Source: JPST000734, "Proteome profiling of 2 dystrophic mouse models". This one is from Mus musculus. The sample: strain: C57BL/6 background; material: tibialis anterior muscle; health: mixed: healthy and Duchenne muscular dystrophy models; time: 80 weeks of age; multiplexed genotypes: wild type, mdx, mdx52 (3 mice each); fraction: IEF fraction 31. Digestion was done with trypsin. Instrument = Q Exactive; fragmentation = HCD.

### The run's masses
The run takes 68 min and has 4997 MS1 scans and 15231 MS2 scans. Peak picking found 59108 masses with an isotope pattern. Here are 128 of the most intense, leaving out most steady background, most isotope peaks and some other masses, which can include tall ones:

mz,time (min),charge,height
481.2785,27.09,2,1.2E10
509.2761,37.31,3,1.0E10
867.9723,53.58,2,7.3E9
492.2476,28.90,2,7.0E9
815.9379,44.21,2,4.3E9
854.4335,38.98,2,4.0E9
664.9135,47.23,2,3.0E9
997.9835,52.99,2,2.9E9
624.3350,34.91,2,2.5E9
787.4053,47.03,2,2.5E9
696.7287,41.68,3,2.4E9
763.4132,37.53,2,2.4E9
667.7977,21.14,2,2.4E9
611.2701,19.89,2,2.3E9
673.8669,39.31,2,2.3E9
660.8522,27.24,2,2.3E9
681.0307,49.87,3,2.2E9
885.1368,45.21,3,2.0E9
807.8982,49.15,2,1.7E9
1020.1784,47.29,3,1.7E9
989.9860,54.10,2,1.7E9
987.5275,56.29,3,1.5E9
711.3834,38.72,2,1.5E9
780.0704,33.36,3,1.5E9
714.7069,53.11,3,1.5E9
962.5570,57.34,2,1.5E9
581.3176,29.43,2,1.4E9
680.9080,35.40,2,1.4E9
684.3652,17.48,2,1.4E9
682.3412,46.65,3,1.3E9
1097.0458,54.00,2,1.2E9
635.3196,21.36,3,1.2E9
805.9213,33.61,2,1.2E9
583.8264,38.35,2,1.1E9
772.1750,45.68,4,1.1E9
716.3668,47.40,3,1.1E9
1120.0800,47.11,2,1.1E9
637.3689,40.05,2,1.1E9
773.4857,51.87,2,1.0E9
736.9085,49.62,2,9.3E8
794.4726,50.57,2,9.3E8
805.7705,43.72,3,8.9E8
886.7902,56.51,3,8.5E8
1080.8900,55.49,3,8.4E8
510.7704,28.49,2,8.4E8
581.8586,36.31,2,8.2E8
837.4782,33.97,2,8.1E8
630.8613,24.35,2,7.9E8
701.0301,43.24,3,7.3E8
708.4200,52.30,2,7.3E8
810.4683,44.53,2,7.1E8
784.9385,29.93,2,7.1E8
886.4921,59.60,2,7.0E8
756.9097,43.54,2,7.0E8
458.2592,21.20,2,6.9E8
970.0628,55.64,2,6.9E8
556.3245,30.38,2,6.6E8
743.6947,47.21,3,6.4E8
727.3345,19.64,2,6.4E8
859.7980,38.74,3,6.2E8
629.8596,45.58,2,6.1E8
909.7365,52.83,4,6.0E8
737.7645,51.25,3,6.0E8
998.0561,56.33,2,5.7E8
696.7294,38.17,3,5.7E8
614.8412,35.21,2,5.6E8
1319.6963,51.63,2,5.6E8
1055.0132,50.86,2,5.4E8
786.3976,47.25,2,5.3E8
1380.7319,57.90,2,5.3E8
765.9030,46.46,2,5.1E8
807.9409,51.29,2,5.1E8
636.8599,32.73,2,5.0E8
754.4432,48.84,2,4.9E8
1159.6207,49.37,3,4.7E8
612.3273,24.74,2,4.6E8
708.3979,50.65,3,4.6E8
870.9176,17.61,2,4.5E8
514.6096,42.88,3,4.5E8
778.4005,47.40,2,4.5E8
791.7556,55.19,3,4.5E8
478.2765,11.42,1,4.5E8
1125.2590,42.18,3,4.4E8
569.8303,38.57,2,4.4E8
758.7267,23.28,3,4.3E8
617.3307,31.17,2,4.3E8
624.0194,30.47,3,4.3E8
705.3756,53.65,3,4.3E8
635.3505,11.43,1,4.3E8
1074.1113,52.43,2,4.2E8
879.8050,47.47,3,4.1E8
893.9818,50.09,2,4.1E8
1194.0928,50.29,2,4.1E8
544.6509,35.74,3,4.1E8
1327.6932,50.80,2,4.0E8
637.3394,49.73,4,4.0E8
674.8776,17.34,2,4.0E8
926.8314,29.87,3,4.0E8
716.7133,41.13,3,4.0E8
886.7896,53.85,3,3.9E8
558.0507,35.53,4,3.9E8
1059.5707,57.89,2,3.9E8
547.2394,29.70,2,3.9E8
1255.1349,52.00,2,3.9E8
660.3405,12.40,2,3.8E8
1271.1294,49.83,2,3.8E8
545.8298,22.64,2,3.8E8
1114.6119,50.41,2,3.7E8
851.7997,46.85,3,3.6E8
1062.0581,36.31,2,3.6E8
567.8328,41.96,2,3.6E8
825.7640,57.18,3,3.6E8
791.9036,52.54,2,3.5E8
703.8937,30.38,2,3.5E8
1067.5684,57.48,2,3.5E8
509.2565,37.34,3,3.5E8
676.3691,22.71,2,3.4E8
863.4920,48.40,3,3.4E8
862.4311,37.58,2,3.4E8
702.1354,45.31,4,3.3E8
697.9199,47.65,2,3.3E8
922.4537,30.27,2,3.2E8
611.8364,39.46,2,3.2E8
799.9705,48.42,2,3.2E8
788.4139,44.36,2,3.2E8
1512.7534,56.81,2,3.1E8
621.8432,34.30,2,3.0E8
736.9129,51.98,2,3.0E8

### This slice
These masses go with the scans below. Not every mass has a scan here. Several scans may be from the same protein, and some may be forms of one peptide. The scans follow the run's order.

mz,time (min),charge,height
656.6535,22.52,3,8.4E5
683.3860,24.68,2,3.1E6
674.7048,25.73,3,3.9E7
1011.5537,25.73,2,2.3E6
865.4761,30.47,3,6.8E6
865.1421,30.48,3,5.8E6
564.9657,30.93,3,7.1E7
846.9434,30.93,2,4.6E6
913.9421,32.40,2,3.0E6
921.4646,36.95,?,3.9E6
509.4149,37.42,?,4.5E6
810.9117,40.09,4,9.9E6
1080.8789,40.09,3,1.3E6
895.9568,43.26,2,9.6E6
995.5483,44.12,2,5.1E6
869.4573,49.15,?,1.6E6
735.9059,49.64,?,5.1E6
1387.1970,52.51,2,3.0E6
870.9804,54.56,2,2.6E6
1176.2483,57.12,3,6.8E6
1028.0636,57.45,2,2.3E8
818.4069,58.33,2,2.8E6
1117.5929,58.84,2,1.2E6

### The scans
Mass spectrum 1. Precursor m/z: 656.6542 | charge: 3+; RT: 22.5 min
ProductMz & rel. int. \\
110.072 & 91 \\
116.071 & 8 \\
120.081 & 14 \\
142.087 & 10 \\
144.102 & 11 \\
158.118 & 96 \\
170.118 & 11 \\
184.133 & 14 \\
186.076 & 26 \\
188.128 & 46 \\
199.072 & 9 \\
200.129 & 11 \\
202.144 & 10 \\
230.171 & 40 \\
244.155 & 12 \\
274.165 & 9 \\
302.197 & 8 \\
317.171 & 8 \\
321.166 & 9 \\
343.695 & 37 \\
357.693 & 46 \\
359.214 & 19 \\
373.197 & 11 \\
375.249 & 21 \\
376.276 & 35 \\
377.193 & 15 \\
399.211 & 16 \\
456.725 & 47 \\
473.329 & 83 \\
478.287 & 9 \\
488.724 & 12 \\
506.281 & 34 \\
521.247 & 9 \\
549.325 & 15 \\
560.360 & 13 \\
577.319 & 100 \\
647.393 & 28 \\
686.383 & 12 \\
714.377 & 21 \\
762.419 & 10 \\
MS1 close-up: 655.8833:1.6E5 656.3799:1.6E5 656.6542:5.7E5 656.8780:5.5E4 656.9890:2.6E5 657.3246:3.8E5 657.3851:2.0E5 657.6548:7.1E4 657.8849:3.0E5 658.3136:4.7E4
Proposed peptide: (+229.16)-EFAHM(+15.99)DETDSSPK(+229.16) (secure)
Protein: Zinc phosphodiesterase ELAC protein 1 (Elac1, Q8VEB6)
Fragment assignments: 110.072 (imm. H), 120.081 (imm. F), 230.171 (cleaved tag), 357.693 (b(4)++), 359.214 (b(1)), 373.197 (y(5)-NH3++), 376.276 (y(1)), 473.329 (y(2)), 478.287 (a(2)), 488.724 (b(6)++), 506.281 (b(2)), 549.325 (a(3)), 560.360 (y(3)), 577.319 (b(3)), 647.393 (y(4)), 686.383 (a(4)), 714.377 (b(4)), 762.419 (y(5))

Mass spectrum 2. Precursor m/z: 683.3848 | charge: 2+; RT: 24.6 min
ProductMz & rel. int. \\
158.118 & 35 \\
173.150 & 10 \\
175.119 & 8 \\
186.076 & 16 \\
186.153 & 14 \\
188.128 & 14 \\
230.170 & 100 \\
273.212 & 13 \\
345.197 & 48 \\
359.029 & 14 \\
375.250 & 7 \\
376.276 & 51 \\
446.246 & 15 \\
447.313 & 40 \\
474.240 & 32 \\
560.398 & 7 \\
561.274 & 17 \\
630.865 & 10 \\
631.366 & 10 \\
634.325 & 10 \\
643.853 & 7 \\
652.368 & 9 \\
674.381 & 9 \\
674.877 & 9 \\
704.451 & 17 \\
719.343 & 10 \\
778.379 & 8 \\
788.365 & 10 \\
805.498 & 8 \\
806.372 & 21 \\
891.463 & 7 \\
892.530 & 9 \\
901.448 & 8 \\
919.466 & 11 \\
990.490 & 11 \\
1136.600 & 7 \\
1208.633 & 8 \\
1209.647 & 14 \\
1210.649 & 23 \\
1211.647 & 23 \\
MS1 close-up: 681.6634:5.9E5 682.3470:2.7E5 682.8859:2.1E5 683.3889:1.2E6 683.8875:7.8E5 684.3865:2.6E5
Proposed peptide: (+229.16)-DESTGSIAK(+229.16) (secure)
Protein: Fructose-bisphosphate aldolase A (Aldoa, P05064)
Fragment assignments: 230.170 (cleaved tag), 345.197 (b(1)), 376.276 (y(1)), 446.246 (a(2)), 447.313 (y(2)), 474.240 (b(2)), 560.398 (y(3)), 561.274 (b(3)), 674.381 (precursor-H2O++), 674.877 (precursor-NH3++), 704.451 (y(5)), 719.343 (b(5)), 778.379 (a(6)), 788.365 (b(6)-H2O), 805.498 (y(6)), 806.372 (b(6)), 891.463 (a(7)), 892.530 (y(7)), 901.448 (b(7)-H2O), 919.466 (b(7)), 990.490 (b(8))

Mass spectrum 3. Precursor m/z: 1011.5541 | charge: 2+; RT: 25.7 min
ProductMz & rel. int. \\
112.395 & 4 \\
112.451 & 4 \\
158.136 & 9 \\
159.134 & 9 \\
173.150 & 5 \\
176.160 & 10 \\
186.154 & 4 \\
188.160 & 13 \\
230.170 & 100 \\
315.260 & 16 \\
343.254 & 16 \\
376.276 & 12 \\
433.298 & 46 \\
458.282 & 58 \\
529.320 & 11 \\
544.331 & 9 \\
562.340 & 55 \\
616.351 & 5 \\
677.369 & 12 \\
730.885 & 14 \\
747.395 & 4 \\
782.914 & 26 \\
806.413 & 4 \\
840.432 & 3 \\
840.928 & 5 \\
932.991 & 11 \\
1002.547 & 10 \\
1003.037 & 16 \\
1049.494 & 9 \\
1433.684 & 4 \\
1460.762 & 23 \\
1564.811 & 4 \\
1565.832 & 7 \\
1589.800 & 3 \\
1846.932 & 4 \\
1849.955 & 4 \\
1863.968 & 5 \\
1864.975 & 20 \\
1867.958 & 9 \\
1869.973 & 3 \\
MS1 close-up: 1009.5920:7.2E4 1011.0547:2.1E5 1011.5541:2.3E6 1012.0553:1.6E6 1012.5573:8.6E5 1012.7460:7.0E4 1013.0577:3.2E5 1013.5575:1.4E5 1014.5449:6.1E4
Proposed peptide: (+229.16)-IDASK(+229.16)NEEDEGK(+229.16) (secure)
Protein: Heterogeneous nuclear ribonucleoprotein D (Hnrnpd, G3X9W0)
Fragment assignments: 230.170 (cleaved tag), 315.260 (a(1)), 343.254 (b(1)), 376.276 (y(1)), 433.298 (y(2)), 458.282 (b(2)), 529.320 (b(3)), 544.331 (b(6)++), 562.340 (y(3)), 616.351 (b(4)), 677.369 (y(4)), 730.885 (b(9)++), 747.395 (y(9)++), 782.914 (y(10)++), 806.413 (y(5)), 840.432 (y(11)++), 840.928 (y(11)++ 13C), 1002.547 (precursor-H2O++), 1003.037 (precursor-NH3++), 1049.494 (y(7)), 1460.762 (b(9)), 1564.811 (y(10)), 1589.800 (b(10))

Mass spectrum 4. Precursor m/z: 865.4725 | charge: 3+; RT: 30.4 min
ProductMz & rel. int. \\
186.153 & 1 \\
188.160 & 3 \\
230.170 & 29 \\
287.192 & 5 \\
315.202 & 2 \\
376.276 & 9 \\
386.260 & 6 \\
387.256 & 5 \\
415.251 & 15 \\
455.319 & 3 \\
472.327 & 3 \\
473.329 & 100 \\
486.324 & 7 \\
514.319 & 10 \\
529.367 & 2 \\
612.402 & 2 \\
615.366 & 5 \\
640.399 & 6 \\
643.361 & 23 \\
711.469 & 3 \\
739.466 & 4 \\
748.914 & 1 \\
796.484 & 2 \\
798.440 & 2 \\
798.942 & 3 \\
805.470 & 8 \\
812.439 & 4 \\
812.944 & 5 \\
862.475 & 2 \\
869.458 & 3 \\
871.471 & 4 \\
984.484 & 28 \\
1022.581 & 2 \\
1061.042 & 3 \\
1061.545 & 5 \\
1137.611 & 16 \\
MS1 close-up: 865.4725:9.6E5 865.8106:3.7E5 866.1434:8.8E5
Proposed peptide: (+229.16)-GQVEPEDPK(+229.16)GQVGPEDPK(+229.16) with an M+1 precursor (probable)
Protein: Opioid growth factor receptor (Ogfr, Q99PG2)
Fragment assignments: 230.170 (cleaved tag), 287.192 (b(1)), 376.276 (y(1)), 387.256 (a(2)), 415.251 (b(2)), 455.319 (y(2)-H2O), 473.329 (y(2)), 486.324 (a(3)), 514.319 (b(3)), 615.366 (a(4)), 640.399 (int(PK(+229.16)GQ)), 643.361 (b(4)), 739.466 (int(PK(+229.16)GQV)), 796.484 (int(PK(+229.16)GQVG)), 805.470 (y(11)++), 812.439 (b(11)++), 812.944 (b(11)++ 13C), 869.458 (b(6)), 871.471 (y(6)), 984.484 (b(7)), 1061.042 (b(16)++), 1061.545 (b(16)++ 13C), 1137.611 (y(9)-H2O)

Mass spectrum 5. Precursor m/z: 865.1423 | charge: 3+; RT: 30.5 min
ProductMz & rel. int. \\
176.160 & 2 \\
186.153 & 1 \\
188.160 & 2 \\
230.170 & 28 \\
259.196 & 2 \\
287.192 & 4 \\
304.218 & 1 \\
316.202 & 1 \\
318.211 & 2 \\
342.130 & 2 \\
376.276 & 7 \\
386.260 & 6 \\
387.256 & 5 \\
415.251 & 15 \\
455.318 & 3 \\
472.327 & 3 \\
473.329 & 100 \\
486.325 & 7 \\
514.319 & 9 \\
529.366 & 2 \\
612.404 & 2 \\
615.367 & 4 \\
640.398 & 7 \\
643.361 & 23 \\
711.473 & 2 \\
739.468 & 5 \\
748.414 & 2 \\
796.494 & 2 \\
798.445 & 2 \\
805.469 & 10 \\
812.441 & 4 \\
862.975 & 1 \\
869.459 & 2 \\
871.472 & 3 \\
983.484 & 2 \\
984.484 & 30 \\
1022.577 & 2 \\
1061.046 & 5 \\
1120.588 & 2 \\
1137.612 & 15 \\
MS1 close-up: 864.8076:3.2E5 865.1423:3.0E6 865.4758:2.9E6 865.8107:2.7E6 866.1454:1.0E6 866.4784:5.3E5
Proposed peptide: (+229.16)-GQVEPEDPK(+229.16)GQVGPEDPK(+229.16) (secure)
Protein: Opioid growth factor receptor (Ogfr, Q99PG2)
Fragment assignments: 230.170 (cleaved tag), 259.196 (a(1)), 287.192 (b(1)), 342.130 (int(PED)), 376.276 (y(1)), 387.256 (a(2)), 415.251 (b(2)), 455.318 (y(2)-H2O), 473.329 (y(2)), 486.325 (a(3)), 514.319 (b(3)), 615.367 (a(4)), 640.398 (int(PK(+229.16)GQ)), 643.361 (b(4)), 739.468 (int(PK(+229.16)GQV)), 748.414 (b(10)++), 805.469 (y(11)++), 812.441 (b(11)++), 862.975 (y(12)++), 869.459 (b(6)), 871.472 (y(6)), 984.484 (b(7)), 1061.046 (b(16)++), 1137.612 (y(9)-H2O)

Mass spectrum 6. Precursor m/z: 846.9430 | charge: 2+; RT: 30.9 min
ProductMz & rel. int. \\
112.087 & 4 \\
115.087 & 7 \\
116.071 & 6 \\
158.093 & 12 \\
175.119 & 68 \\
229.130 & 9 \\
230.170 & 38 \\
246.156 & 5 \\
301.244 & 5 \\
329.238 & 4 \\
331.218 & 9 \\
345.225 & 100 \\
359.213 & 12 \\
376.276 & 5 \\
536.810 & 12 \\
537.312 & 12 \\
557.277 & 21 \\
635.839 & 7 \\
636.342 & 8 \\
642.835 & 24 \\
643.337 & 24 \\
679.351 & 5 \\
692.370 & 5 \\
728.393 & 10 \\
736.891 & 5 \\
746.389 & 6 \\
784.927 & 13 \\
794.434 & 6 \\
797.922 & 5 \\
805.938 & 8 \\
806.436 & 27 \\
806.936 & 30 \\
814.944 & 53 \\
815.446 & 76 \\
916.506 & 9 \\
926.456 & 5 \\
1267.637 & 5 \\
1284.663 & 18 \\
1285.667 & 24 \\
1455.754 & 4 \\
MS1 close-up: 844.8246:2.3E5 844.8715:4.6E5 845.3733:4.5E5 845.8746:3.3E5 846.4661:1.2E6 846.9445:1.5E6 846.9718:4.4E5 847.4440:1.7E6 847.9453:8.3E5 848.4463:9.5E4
Proposed peptide: (+229.16)-EM(+15.99)DRETLIDVAR (secure)
Protein: T-complex protein 1 subunit zeta (Cct6a, P80317)
Fragment assignments: 112.087 (imm. R-NH3), 158.093 (y(1)-NH3), 175.119 (y(1)), 229.130 (y(2)-NH3), 230.170 (cleaved tag), 246.156 (y(2)), 331.218 (a(1)), 345.225 (y(3)), 359.213 (b(1)), 536.810 (y(9)++), 537.312 (y(9)++ 13C), 557.277 (b(3)-CH4SO), 814.944 (precursor-CH4SO++), 815.446 (precursor-CH4SO++ 13C), 916.506 (y(8)), 1284.663 (b(9)-CH4SO), 1285.667 (b(9)-CH4SO 13C)

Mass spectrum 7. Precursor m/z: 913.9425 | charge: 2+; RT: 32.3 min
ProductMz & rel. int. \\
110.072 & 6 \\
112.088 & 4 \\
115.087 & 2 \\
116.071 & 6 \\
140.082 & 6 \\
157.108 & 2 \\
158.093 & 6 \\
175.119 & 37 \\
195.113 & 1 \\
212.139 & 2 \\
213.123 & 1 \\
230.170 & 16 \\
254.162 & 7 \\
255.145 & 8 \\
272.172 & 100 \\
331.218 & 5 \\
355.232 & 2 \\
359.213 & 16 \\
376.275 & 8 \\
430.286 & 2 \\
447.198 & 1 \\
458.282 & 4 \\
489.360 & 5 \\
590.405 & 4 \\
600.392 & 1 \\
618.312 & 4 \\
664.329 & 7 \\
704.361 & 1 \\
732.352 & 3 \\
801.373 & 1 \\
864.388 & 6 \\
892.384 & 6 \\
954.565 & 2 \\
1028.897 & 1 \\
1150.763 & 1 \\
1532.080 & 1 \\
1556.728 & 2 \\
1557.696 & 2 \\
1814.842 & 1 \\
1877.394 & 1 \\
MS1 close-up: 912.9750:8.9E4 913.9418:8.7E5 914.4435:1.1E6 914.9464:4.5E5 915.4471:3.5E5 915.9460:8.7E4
Proposed peptide: (+229.16)-EVC(+57.02)NC(+57.02)PPLSGPDPR (secure)
Protein: Metalloendopeptidase OMA1, mitochondrial (Oma1, Q9D8H7)
Fragment assignments: 112.088 (imm. R-NH3), 157.108 (y(1)-H2O), 158.093 (y(1)-NH3), 175.119 (y(1)), 195.113 (int(PP)), 230.170 (cleaved tag), 254.162 (y(2)-H2O), 255.145 (y(2)-NH3), 272.172 (y(2)), 331.218 (a(1)), 359.213 (b(1)), 430.286 (a(2)), 458.282 (b(2)), 618.312 (b(3)), 704.361 (a(4)), 732.352 (b(4)), 864.388 (a(5)), 892.384 (b(5))

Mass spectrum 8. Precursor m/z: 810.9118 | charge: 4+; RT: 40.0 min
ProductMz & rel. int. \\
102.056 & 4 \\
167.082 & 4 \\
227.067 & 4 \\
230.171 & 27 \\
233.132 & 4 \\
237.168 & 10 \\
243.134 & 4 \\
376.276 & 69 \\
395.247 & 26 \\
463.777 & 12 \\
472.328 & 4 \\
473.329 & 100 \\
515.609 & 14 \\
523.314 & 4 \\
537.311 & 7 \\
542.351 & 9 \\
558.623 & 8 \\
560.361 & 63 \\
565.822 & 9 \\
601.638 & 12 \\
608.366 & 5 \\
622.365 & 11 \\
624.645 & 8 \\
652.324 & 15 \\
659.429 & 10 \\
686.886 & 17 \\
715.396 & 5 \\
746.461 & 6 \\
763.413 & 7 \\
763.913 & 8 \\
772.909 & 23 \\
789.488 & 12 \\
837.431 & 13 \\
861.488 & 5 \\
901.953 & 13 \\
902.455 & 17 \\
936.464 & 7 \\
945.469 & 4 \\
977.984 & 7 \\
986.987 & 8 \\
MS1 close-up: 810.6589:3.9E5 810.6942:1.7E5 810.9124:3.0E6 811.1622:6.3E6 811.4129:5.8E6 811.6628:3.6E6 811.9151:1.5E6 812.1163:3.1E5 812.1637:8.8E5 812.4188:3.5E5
Proposed peptide: (+229.16)-SK(+229.16)DHFGLEGDEESTM(+15.99)LEDSVSPK(+229.16) (secure)
Protein: Talin-1 (Tln1, P26039)
Fragment assignments: 102.056 (imm. E), 230.171 (cleaved tag), 237.168 (y(2)++), 243.134 (int(LE)), 376.276 (y(1)), 395.247 (b(3)++), 463.777 (b(4)++), 473.329 (y(2)), 515.609 (b(10)+++), 537.311 (b(5)++), 542.351 (y(3)-H2O), 558.623 (b(11)+++), 560.361 (y(3)), 565.822 (b(6)++), 601.638 (b(12)+++), 622.365 (b(7)++), 659.429 (y(4)), 686.886 (b(8)++), 715.396 (b(9)++), 746.461 (y(5)), 772.909 (b(10)++), 789.488 (b(3)), 837.431 (b(11)++), 861.488 (y(6)), 901.953 (b(12)++), 902.455 (b(12)++ 13C), 936.464 (b(13)-H2O++), 945.469 (b(13)++), 986.987 (b(14)-H2O++)

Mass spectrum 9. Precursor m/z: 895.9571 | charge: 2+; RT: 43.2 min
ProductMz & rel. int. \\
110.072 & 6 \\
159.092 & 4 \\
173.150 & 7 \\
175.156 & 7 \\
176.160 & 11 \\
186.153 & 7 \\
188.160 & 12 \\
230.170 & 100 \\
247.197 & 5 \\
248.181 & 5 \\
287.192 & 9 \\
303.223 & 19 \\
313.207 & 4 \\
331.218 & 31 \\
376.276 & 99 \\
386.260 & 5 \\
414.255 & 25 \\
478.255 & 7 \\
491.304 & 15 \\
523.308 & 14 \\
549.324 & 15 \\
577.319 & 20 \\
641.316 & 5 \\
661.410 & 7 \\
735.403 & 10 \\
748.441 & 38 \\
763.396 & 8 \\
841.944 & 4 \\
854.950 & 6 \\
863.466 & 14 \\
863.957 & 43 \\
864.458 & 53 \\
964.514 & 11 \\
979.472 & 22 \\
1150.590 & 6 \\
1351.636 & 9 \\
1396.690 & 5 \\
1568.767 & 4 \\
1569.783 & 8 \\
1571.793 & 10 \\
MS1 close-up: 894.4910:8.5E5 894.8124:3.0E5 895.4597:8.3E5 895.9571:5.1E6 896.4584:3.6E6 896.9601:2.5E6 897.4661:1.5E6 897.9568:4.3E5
Proposed peptide: (+229.16)-TM(+15.99)YWTDSGLDK(+229.16) (secure)
Protein: Nidogen-2 (Nid2, O88322)
Fragment assignments: 159.092 (imm. W), 230.170 (cleaved tag), 303.223 (a(1)), 331.218 (b(1)), 376.276 (y(1)), 414.255 (b(2)-CH4SO), 478.255 (b(2)), 491.304 (y(2)), 577.319 (b(3)-CH4SO), 641.316 (b(3)), 661.410 (y(4)), 748.441 (y(5)), 763.396 (b(4)-CH4SO), 863.466 (y(6)), 863.957 (precursor-CH4SO++), 864.458 (precursor-CH4SO++ 13C), 964.514 (y(7)), 979.472 (b(6)-CH4SO), 1150.590 (y(8)), 1351.636 (b(10)-CH4SO), 1396.690 (y(10)-CH4SO)

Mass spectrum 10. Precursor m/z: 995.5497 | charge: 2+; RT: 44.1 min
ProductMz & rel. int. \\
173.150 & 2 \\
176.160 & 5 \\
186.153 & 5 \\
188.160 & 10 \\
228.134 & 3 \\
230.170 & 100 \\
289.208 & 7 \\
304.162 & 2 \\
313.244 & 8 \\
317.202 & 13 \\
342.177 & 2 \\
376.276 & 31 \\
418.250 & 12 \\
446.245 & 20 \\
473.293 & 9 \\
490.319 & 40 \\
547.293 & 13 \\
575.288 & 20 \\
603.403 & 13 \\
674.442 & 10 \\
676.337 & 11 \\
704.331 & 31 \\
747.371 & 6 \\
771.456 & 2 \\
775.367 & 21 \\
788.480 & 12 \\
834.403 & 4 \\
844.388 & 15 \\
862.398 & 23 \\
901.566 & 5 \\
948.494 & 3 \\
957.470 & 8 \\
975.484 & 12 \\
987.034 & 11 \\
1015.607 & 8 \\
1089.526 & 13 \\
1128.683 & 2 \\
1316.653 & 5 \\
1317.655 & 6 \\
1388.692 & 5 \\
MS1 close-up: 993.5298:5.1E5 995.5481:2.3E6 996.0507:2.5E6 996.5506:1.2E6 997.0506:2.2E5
Proposed peptide: (+229.16)-SEEEASINLNAINK(+229.16) (secure)
Protein: Fructose-bisphosphate aldolase A (Aldoa, P05064)
Fragment assignments: 228.134 (int(IN)), 230.170 (cleaved tag), 289.208 (a(1)), 317.202 (b(1)), 342.177 (int(NLN)), 376.276 (y(1)), 418.250 (a(2)), 446.245 (b(2)), 473.293 (y(2)-NH3), 490.319 (y(2)), 547.293 (a(3)), 575.288 (b(3)), 603.403 (y(3)), 674.442 (y(4)), 676.337 (a(4)), 704.331 (b(4)), 747.371 (a(5)), 771.456 (y(5)-NH3), 775.367 (b(5)), 788.480 (y(5)), 834.403 (a(6)), 844.388 (b(6)-H2O), 862.398 (b(6)), 901.566 (y(6)), 957.470 (b(7)-H2O), 975.484 (b(7)), 987.034 (precursor-NH3++), 1015.607 (y(7)), 1089.526 (b(8)), 1128.683 (y(8)), 1316.653 (b(10)), 1317.655 (b(10) 13C)

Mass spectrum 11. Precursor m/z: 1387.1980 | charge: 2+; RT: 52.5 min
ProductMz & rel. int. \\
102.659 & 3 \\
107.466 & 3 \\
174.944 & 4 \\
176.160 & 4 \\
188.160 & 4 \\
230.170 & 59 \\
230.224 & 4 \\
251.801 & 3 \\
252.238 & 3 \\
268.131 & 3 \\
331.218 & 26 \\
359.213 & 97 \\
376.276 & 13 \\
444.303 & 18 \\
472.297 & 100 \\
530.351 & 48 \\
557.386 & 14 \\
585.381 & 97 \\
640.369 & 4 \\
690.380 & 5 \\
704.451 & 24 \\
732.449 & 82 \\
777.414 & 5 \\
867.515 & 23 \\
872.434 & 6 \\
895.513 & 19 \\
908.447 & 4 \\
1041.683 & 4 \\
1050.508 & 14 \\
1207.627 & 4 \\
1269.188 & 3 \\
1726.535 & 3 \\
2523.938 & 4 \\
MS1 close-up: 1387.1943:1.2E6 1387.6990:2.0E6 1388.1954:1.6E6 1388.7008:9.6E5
Proposed peptide: (+229.16)-ELLFYPPSM(+15.99)EATVSGESC(+57.02)PGK(+229.16) (secure)
Protein: BOS complex subunit NOMO1 (Nomo1, Q6GQT9)
Fragment assignments: 230.170 (cleaved tag), 331.218 (a(1)), 359.213 (b(1)), 376.276 (y(1)), 444.303 (a(2)), 472.297 (b(2)), 530.351 (y(3)), 557.386 (a(3)), 585.381 (b(3)), 690.380 (y(4)), 704.451 (a(4)), 732.449 (b(4)), 777.414 (y(5)), 867.515 (a(5)), 895.513 (b(5)), 1050.508 (y(8))

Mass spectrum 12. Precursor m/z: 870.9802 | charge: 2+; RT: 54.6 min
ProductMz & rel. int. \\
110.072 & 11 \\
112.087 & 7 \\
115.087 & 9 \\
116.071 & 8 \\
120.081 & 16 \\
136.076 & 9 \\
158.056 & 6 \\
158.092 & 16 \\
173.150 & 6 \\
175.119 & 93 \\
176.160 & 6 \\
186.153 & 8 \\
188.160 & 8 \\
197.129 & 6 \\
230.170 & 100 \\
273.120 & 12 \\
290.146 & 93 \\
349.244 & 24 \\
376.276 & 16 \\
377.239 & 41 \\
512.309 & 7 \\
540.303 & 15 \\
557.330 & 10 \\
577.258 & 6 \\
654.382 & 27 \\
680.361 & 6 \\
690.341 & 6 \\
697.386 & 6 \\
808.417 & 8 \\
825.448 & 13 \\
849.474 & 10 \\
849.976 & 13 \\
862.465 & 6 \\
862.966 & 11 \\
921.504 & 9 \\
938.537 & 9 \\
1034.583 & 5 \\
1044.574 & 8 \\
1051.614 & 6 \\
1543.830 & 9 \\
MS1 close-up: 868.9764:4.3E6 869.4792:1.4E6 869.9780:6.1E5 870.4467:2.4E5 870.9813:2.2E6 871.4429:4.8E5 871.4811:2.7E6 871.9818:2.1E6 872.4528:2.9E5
Proposed peptide: (+229.16)-FYR(+0.98)QLLLTADDR (probable)
Protein: Fructose-bisphosphate aldolase A (Aldoa, P05064)
Fragment assignments: 112.087 (imm. R-NH3), 120.081 (imm. F), 136.076 (imm. Y), 158.092 (y(1)-NH3), 175.119 (y(1)), 230.170 (cleaved tag), 273.120 (y(2)-NH3), 290.146 (y(2)), 349.244 (a(1)), 377.239 (b(1)), 512.309 (a(2)), 540.303 (b(2)), 577.258 (y(5)), 680.361 (b(3)-NH3), 690.341 (y(6)), 697.386 (b(3)), 808.417 (b(4)-NH3), 825.448 (b(4)), 862.465 (precursor-NH3++), 862.966 (precursor-NH3++ 13C), 921.504 (b(5)-NH3), 938.537 (b(5)), 1034.583 (b(6)-NH3), 1044.574 (y(9)), 1051.614 (b(6))

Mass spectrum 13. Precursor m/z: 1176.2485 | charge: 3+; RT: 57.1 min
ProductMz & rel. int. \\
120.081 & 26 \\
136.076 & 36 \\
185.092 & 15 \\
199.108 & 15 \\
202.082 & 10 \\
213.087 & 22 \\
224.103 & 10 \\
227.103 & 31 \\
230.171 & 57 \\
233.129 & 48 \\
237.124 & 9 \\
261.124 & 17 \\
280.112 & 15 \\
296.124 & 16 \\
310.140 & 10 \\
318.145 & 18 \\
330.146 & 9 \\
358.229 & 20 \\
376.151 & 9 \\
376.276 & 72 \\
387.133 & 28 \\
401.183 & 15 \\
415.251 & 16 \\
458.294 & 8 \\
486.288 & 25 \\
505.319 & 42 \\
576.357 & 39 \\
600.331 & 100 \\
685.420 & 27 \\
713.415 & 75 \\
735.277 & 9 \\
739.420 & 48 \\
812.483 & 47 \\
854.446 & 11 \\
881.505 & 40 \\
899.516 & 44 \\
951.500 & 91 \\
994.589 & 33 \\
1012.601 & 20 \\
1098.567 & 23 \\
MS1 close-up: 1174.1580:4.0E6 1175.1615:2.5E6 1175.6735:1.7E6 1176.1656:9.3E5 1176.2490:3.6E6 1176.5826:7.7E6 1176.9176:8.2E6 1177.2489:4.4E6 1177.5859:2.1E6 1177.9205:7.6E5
Proposed peptide: (+229.16)-QGANIVSLPEC(+57.02)FNSPYGTTYFPDYAEK(+229.16) (secure)
Protein: Omega-amidase NIT2 (Nit2, Q9JHW2)
Fragment assignments: 120.081 (imm. F), 136.076 (imm. Y), 185.092 (int(SP)), 199.108 (int(PE-CO)), 202.082 (int(NS)), 213.087 (int(PD)), 227.103 (int(PE)), 230.171 (cleaved tag), 233.129 (int(PY-CO)), 261.124 (int(PY)), 318.145 (int(PYG)), 358.229 (b(1)), 376.151 (int(PDY)), 376.276 (y(1)), 387.133 (int(PEC(+57.02))), 415.251 (b(2)), 458.294 (a(3)), 486.288 (b(3)), 505.319 (y(2)), 576.357 (y(3)), 600.331 (b(4)), 685.420 (a(5)), 713.415 (b(5)), 735.277 (int(PEC(+57.02)FNS)), 739.420 (y(4)), 812.483 (b(6)), 854.446 (y(5)), 881.505 (b(7)-H2O), 899.516 (b(7)), 951.500 (y(6)), 994.589 (b(8)-H2O), 1012.601 (b(8)), 1098.567 (y(7))

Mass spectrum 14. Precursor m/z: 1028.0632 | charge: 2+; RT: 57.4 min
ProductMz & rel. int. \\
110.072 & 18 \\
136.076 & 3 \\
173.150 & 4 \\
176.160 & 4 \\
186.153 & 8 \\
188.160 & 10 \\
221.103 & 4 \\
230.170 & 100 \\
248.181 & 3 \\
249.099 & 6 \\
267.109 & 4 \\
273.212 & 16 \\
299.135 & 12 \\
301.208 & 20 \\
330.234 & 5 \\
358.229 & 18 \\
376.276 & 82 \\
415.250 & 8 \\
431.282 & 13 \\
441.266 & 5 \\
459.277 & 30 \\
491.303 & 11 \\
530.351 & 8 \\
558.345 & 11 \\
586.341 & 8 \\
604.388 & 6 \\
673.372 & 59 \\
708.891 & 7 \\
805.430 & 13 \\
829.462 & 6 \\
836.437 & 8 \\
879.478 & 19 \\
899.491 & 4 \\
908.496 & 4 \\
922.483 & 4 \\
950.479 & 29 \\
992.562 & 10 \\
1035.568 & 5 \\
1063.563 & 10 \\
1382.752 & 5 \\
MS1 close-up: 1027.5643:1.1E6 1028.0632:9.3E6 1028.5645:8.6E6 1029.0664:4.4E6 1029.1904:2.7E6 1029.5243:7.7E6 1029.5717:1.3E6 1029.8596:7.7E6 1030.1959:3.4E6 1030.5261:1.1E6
Proposed peptide: (+229.16)-AGTVDYNIMGWLEK(+229.16) (probable)
Protein: Myosin-6 (Myh6, Q02566)
Fragment assignments: 136.076 (imm. Y), 230.170 (cleaved tag), 273.212 (a(1)), 301.208 (b(1)), 330.234 (a(2)), 358.229 (b(2)), 376.276 (y(1)), 431.282 (a(3)), 441.266 (b(3)-H2O), 459.277 (b(3)), 530.351 (a(4)), 558.345 (b(4)), 673.372 (b(5)), 836.437 (b(6)), 922.483 (a(7)), 950.479 (b(7)), 1035.568 (a(8)), 1063.563 (b(8))

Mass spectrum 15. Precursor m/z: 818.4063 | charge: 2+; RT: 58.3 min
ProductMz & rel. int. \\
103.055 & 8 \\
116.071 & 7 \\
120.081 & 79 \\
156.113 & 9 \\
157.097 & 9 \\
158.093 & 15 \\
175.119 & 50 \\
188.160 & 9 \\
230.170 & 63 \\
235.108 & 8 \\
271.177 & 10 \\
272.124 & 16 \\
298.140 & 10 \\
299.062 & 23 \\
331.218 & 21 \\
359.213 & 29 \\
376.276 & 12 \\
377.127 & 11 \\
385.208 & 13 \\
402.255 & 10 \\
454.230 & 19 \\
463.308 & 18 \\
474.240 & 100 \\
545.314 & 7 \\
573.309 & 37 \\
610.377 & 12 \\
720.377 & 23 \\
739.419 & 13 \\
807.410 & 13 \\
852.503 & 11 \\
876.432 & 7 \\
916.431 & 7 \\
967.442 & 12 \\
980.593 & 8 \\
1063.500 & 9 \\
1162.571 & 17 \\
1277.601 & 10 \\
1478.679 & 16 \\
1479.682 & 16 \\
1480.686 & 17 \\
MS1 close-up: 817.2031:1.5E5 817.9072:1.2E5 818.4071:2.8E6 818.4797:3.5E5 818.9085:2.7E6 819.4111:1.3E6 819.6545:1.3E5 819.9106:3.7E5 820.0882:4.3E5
Proposed peptide: (+229.16)-EDVFSC(+57.02)FSFLR (secure)
Protein: Dihydroxyacetone phosphate acyltransferase (Gnpat, P98192)
Fragment assignments: 120.081 (imm. F), 158.093 (y(1)-NH3), 175.119 (y(1)), 230.170 (cleaved tag), 235.108 (int(FS)), 271.177 (y(2)-NH3), 331.218 (a(1)), 359.213 (b(1)), 474.240 (b(2)), 545.314 (a(3)), 573.309 (b(3)), 720.377 (b(4)), 807.410 (b(5)), 916.431 (y(7)), 967.442 (b(6)), 1063.500 (y(8)), 1162.571 (y(9)), 1277.601 (y(10))

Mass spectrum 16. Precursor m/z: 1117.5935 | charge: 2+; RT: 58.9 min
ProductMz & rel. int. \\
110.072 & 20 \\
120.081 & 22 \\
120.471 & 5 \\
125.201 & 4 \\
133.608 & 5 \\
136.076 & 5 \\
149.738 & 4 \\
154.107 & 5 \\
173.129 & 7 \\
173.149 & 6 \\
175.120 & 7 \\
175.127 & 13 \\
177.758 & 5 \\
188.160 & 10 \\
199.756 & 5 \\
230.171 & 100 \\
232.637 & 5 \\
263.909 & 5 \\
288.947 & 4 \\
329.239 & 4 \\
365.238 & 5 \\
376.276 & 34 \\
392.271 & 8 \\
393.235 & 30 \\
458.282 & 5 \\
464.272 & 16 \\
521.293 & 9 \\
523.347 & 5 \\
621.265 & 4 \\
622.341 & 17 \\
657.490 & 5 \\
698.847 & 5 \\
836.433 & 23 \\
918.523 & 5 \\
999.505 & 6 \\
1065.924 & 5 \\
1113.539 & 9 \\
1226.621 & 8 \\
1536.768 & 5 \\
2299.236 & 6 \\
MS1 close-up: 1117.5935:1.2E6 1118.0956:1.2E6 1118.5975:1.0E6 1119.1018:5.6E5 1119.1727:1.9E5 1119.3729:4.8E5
Proposed peptide: (+229.16)-YAGTVDYNIM(+15.99)GWLEK(+229.16) (favoured) or (+229.16)-YAGTVDYNIMGW(+15.99)LEK(+229.16) (outside chance)
The peaks do not settle the modification site.
Protein: Myosin-6 (Myh6, Q02566)
Fragment assignments (best match): 136.076 (imm. Y), 230.171 (cleaved tag), 365.238 (a(1)), 376.276 (y(1)), 393.235 (b(1)), 464.272 (b(2)), 521.293 (b(3)), 622.341 (b(4)), 836.433 (b(6)), 999.505 (b(7)), 1113.539 (b(8)), 1226.621 (b(9))

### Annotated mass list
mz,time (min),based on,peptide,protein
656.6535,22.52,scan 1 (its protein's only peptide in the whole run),(+229.16)-EFAHM(+15.99)DETDSSPK(+229.16),Elac1 (rests on one peptide)
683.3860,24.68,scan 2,(+229.16)-DESTGSIAK(+229.16),Aldoa
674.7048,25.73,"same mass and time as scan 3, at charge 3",(+229.16)-IDASK(+229.16)NEEDEGK(+229.16),Hnrnpd
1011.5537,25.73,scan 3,(+229.16)-IDASK(+229.16)NEEDEGK(+229.16),Hnrnpd
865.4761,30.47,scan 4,(+229.16)-GQVEPEDPK(+229.16)GQVGPEDPK(+229.16) with an M+1 precursor,Ogfr
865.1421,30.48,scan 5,(+229.16)-GQVEPEDPK(+229.16)GQVGPEDPK(+229.16),Ogfr
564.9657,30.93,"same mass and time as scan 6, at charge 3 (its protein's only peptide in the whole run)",(+229.16)-EM(+15.99)DRETLIDVAR,Cct6a (rests on one peptide)
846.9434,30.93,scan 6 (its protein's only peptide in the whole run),(+229.16)-EM(+15.99)DRETLIDVAR,Cct6a (rests on one peptide)
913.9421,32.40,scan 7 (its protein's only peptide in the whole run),(+229.16)-EVC(+57.02)NC(+57.02)PPLSGPDPR,Oma1 (rests on one peptide)
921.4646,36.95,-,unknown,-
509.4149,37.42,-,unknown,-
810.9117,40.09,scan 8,(+229.16)-SK(+229.16)DHFGLEGDEESTM(+15.99)LEDSVSPK(+229.16),Tln1
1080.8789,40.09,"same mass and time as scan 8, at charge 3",(+229.16)-SK(+229.16)DHFGLEGDEESTM(+15.99)LEDSVSPK(+229.16),Tln1
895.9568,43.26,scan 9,(+229.16)-TM(+15.99)YWTDSGLDK(+229.16),Nid2
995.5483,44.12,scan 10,(+229.16)-SEEEASINLNAINK(+229.16),Aldoa
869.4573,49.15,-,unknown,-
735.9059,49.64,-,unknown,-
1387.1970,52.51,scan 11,(+229.16)-ELLFYPPSM(+15.99)EATVSGESC(+57.02)PGK(+229.16),Nomo1
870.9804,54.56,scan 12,(+229.16)-FYR(+0.98)QLLLTADDR,Aldoa
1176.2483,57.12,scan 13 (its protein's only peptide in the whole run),(+229.16)-QGANIVSLPEC(+57.02)FNSPYGTTYFPDYAEK(+229.16),Nit2 (rests on one peptide)
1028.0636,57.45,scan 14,(+229.16)-AGTVDYNIMGWLEK(+229.16),Myh6
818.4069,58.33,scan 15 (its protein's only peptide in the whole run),(+229.16)-EDVFSC(+57.02)FSFLR,Gnpat (rests on one peptide)
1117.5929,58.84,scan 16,(+229.16)-YAGTVDYNIM(+15.99)GWLEK(+229.16) (site uncertain),Myh6

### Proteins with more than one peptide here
- Scans 2, 10 and 12: 3 peptides of Fructose-bisphosphate aldolase A (Aldoa, P05064). These scans cover residues 34-42, 58-69 and 276-289 of its 364 residues.
- Scans 14 and 16: 2 peptides of Myosin-6 (Myh6, Q02566). These scans cover residues 583-597 of its 1938 residues.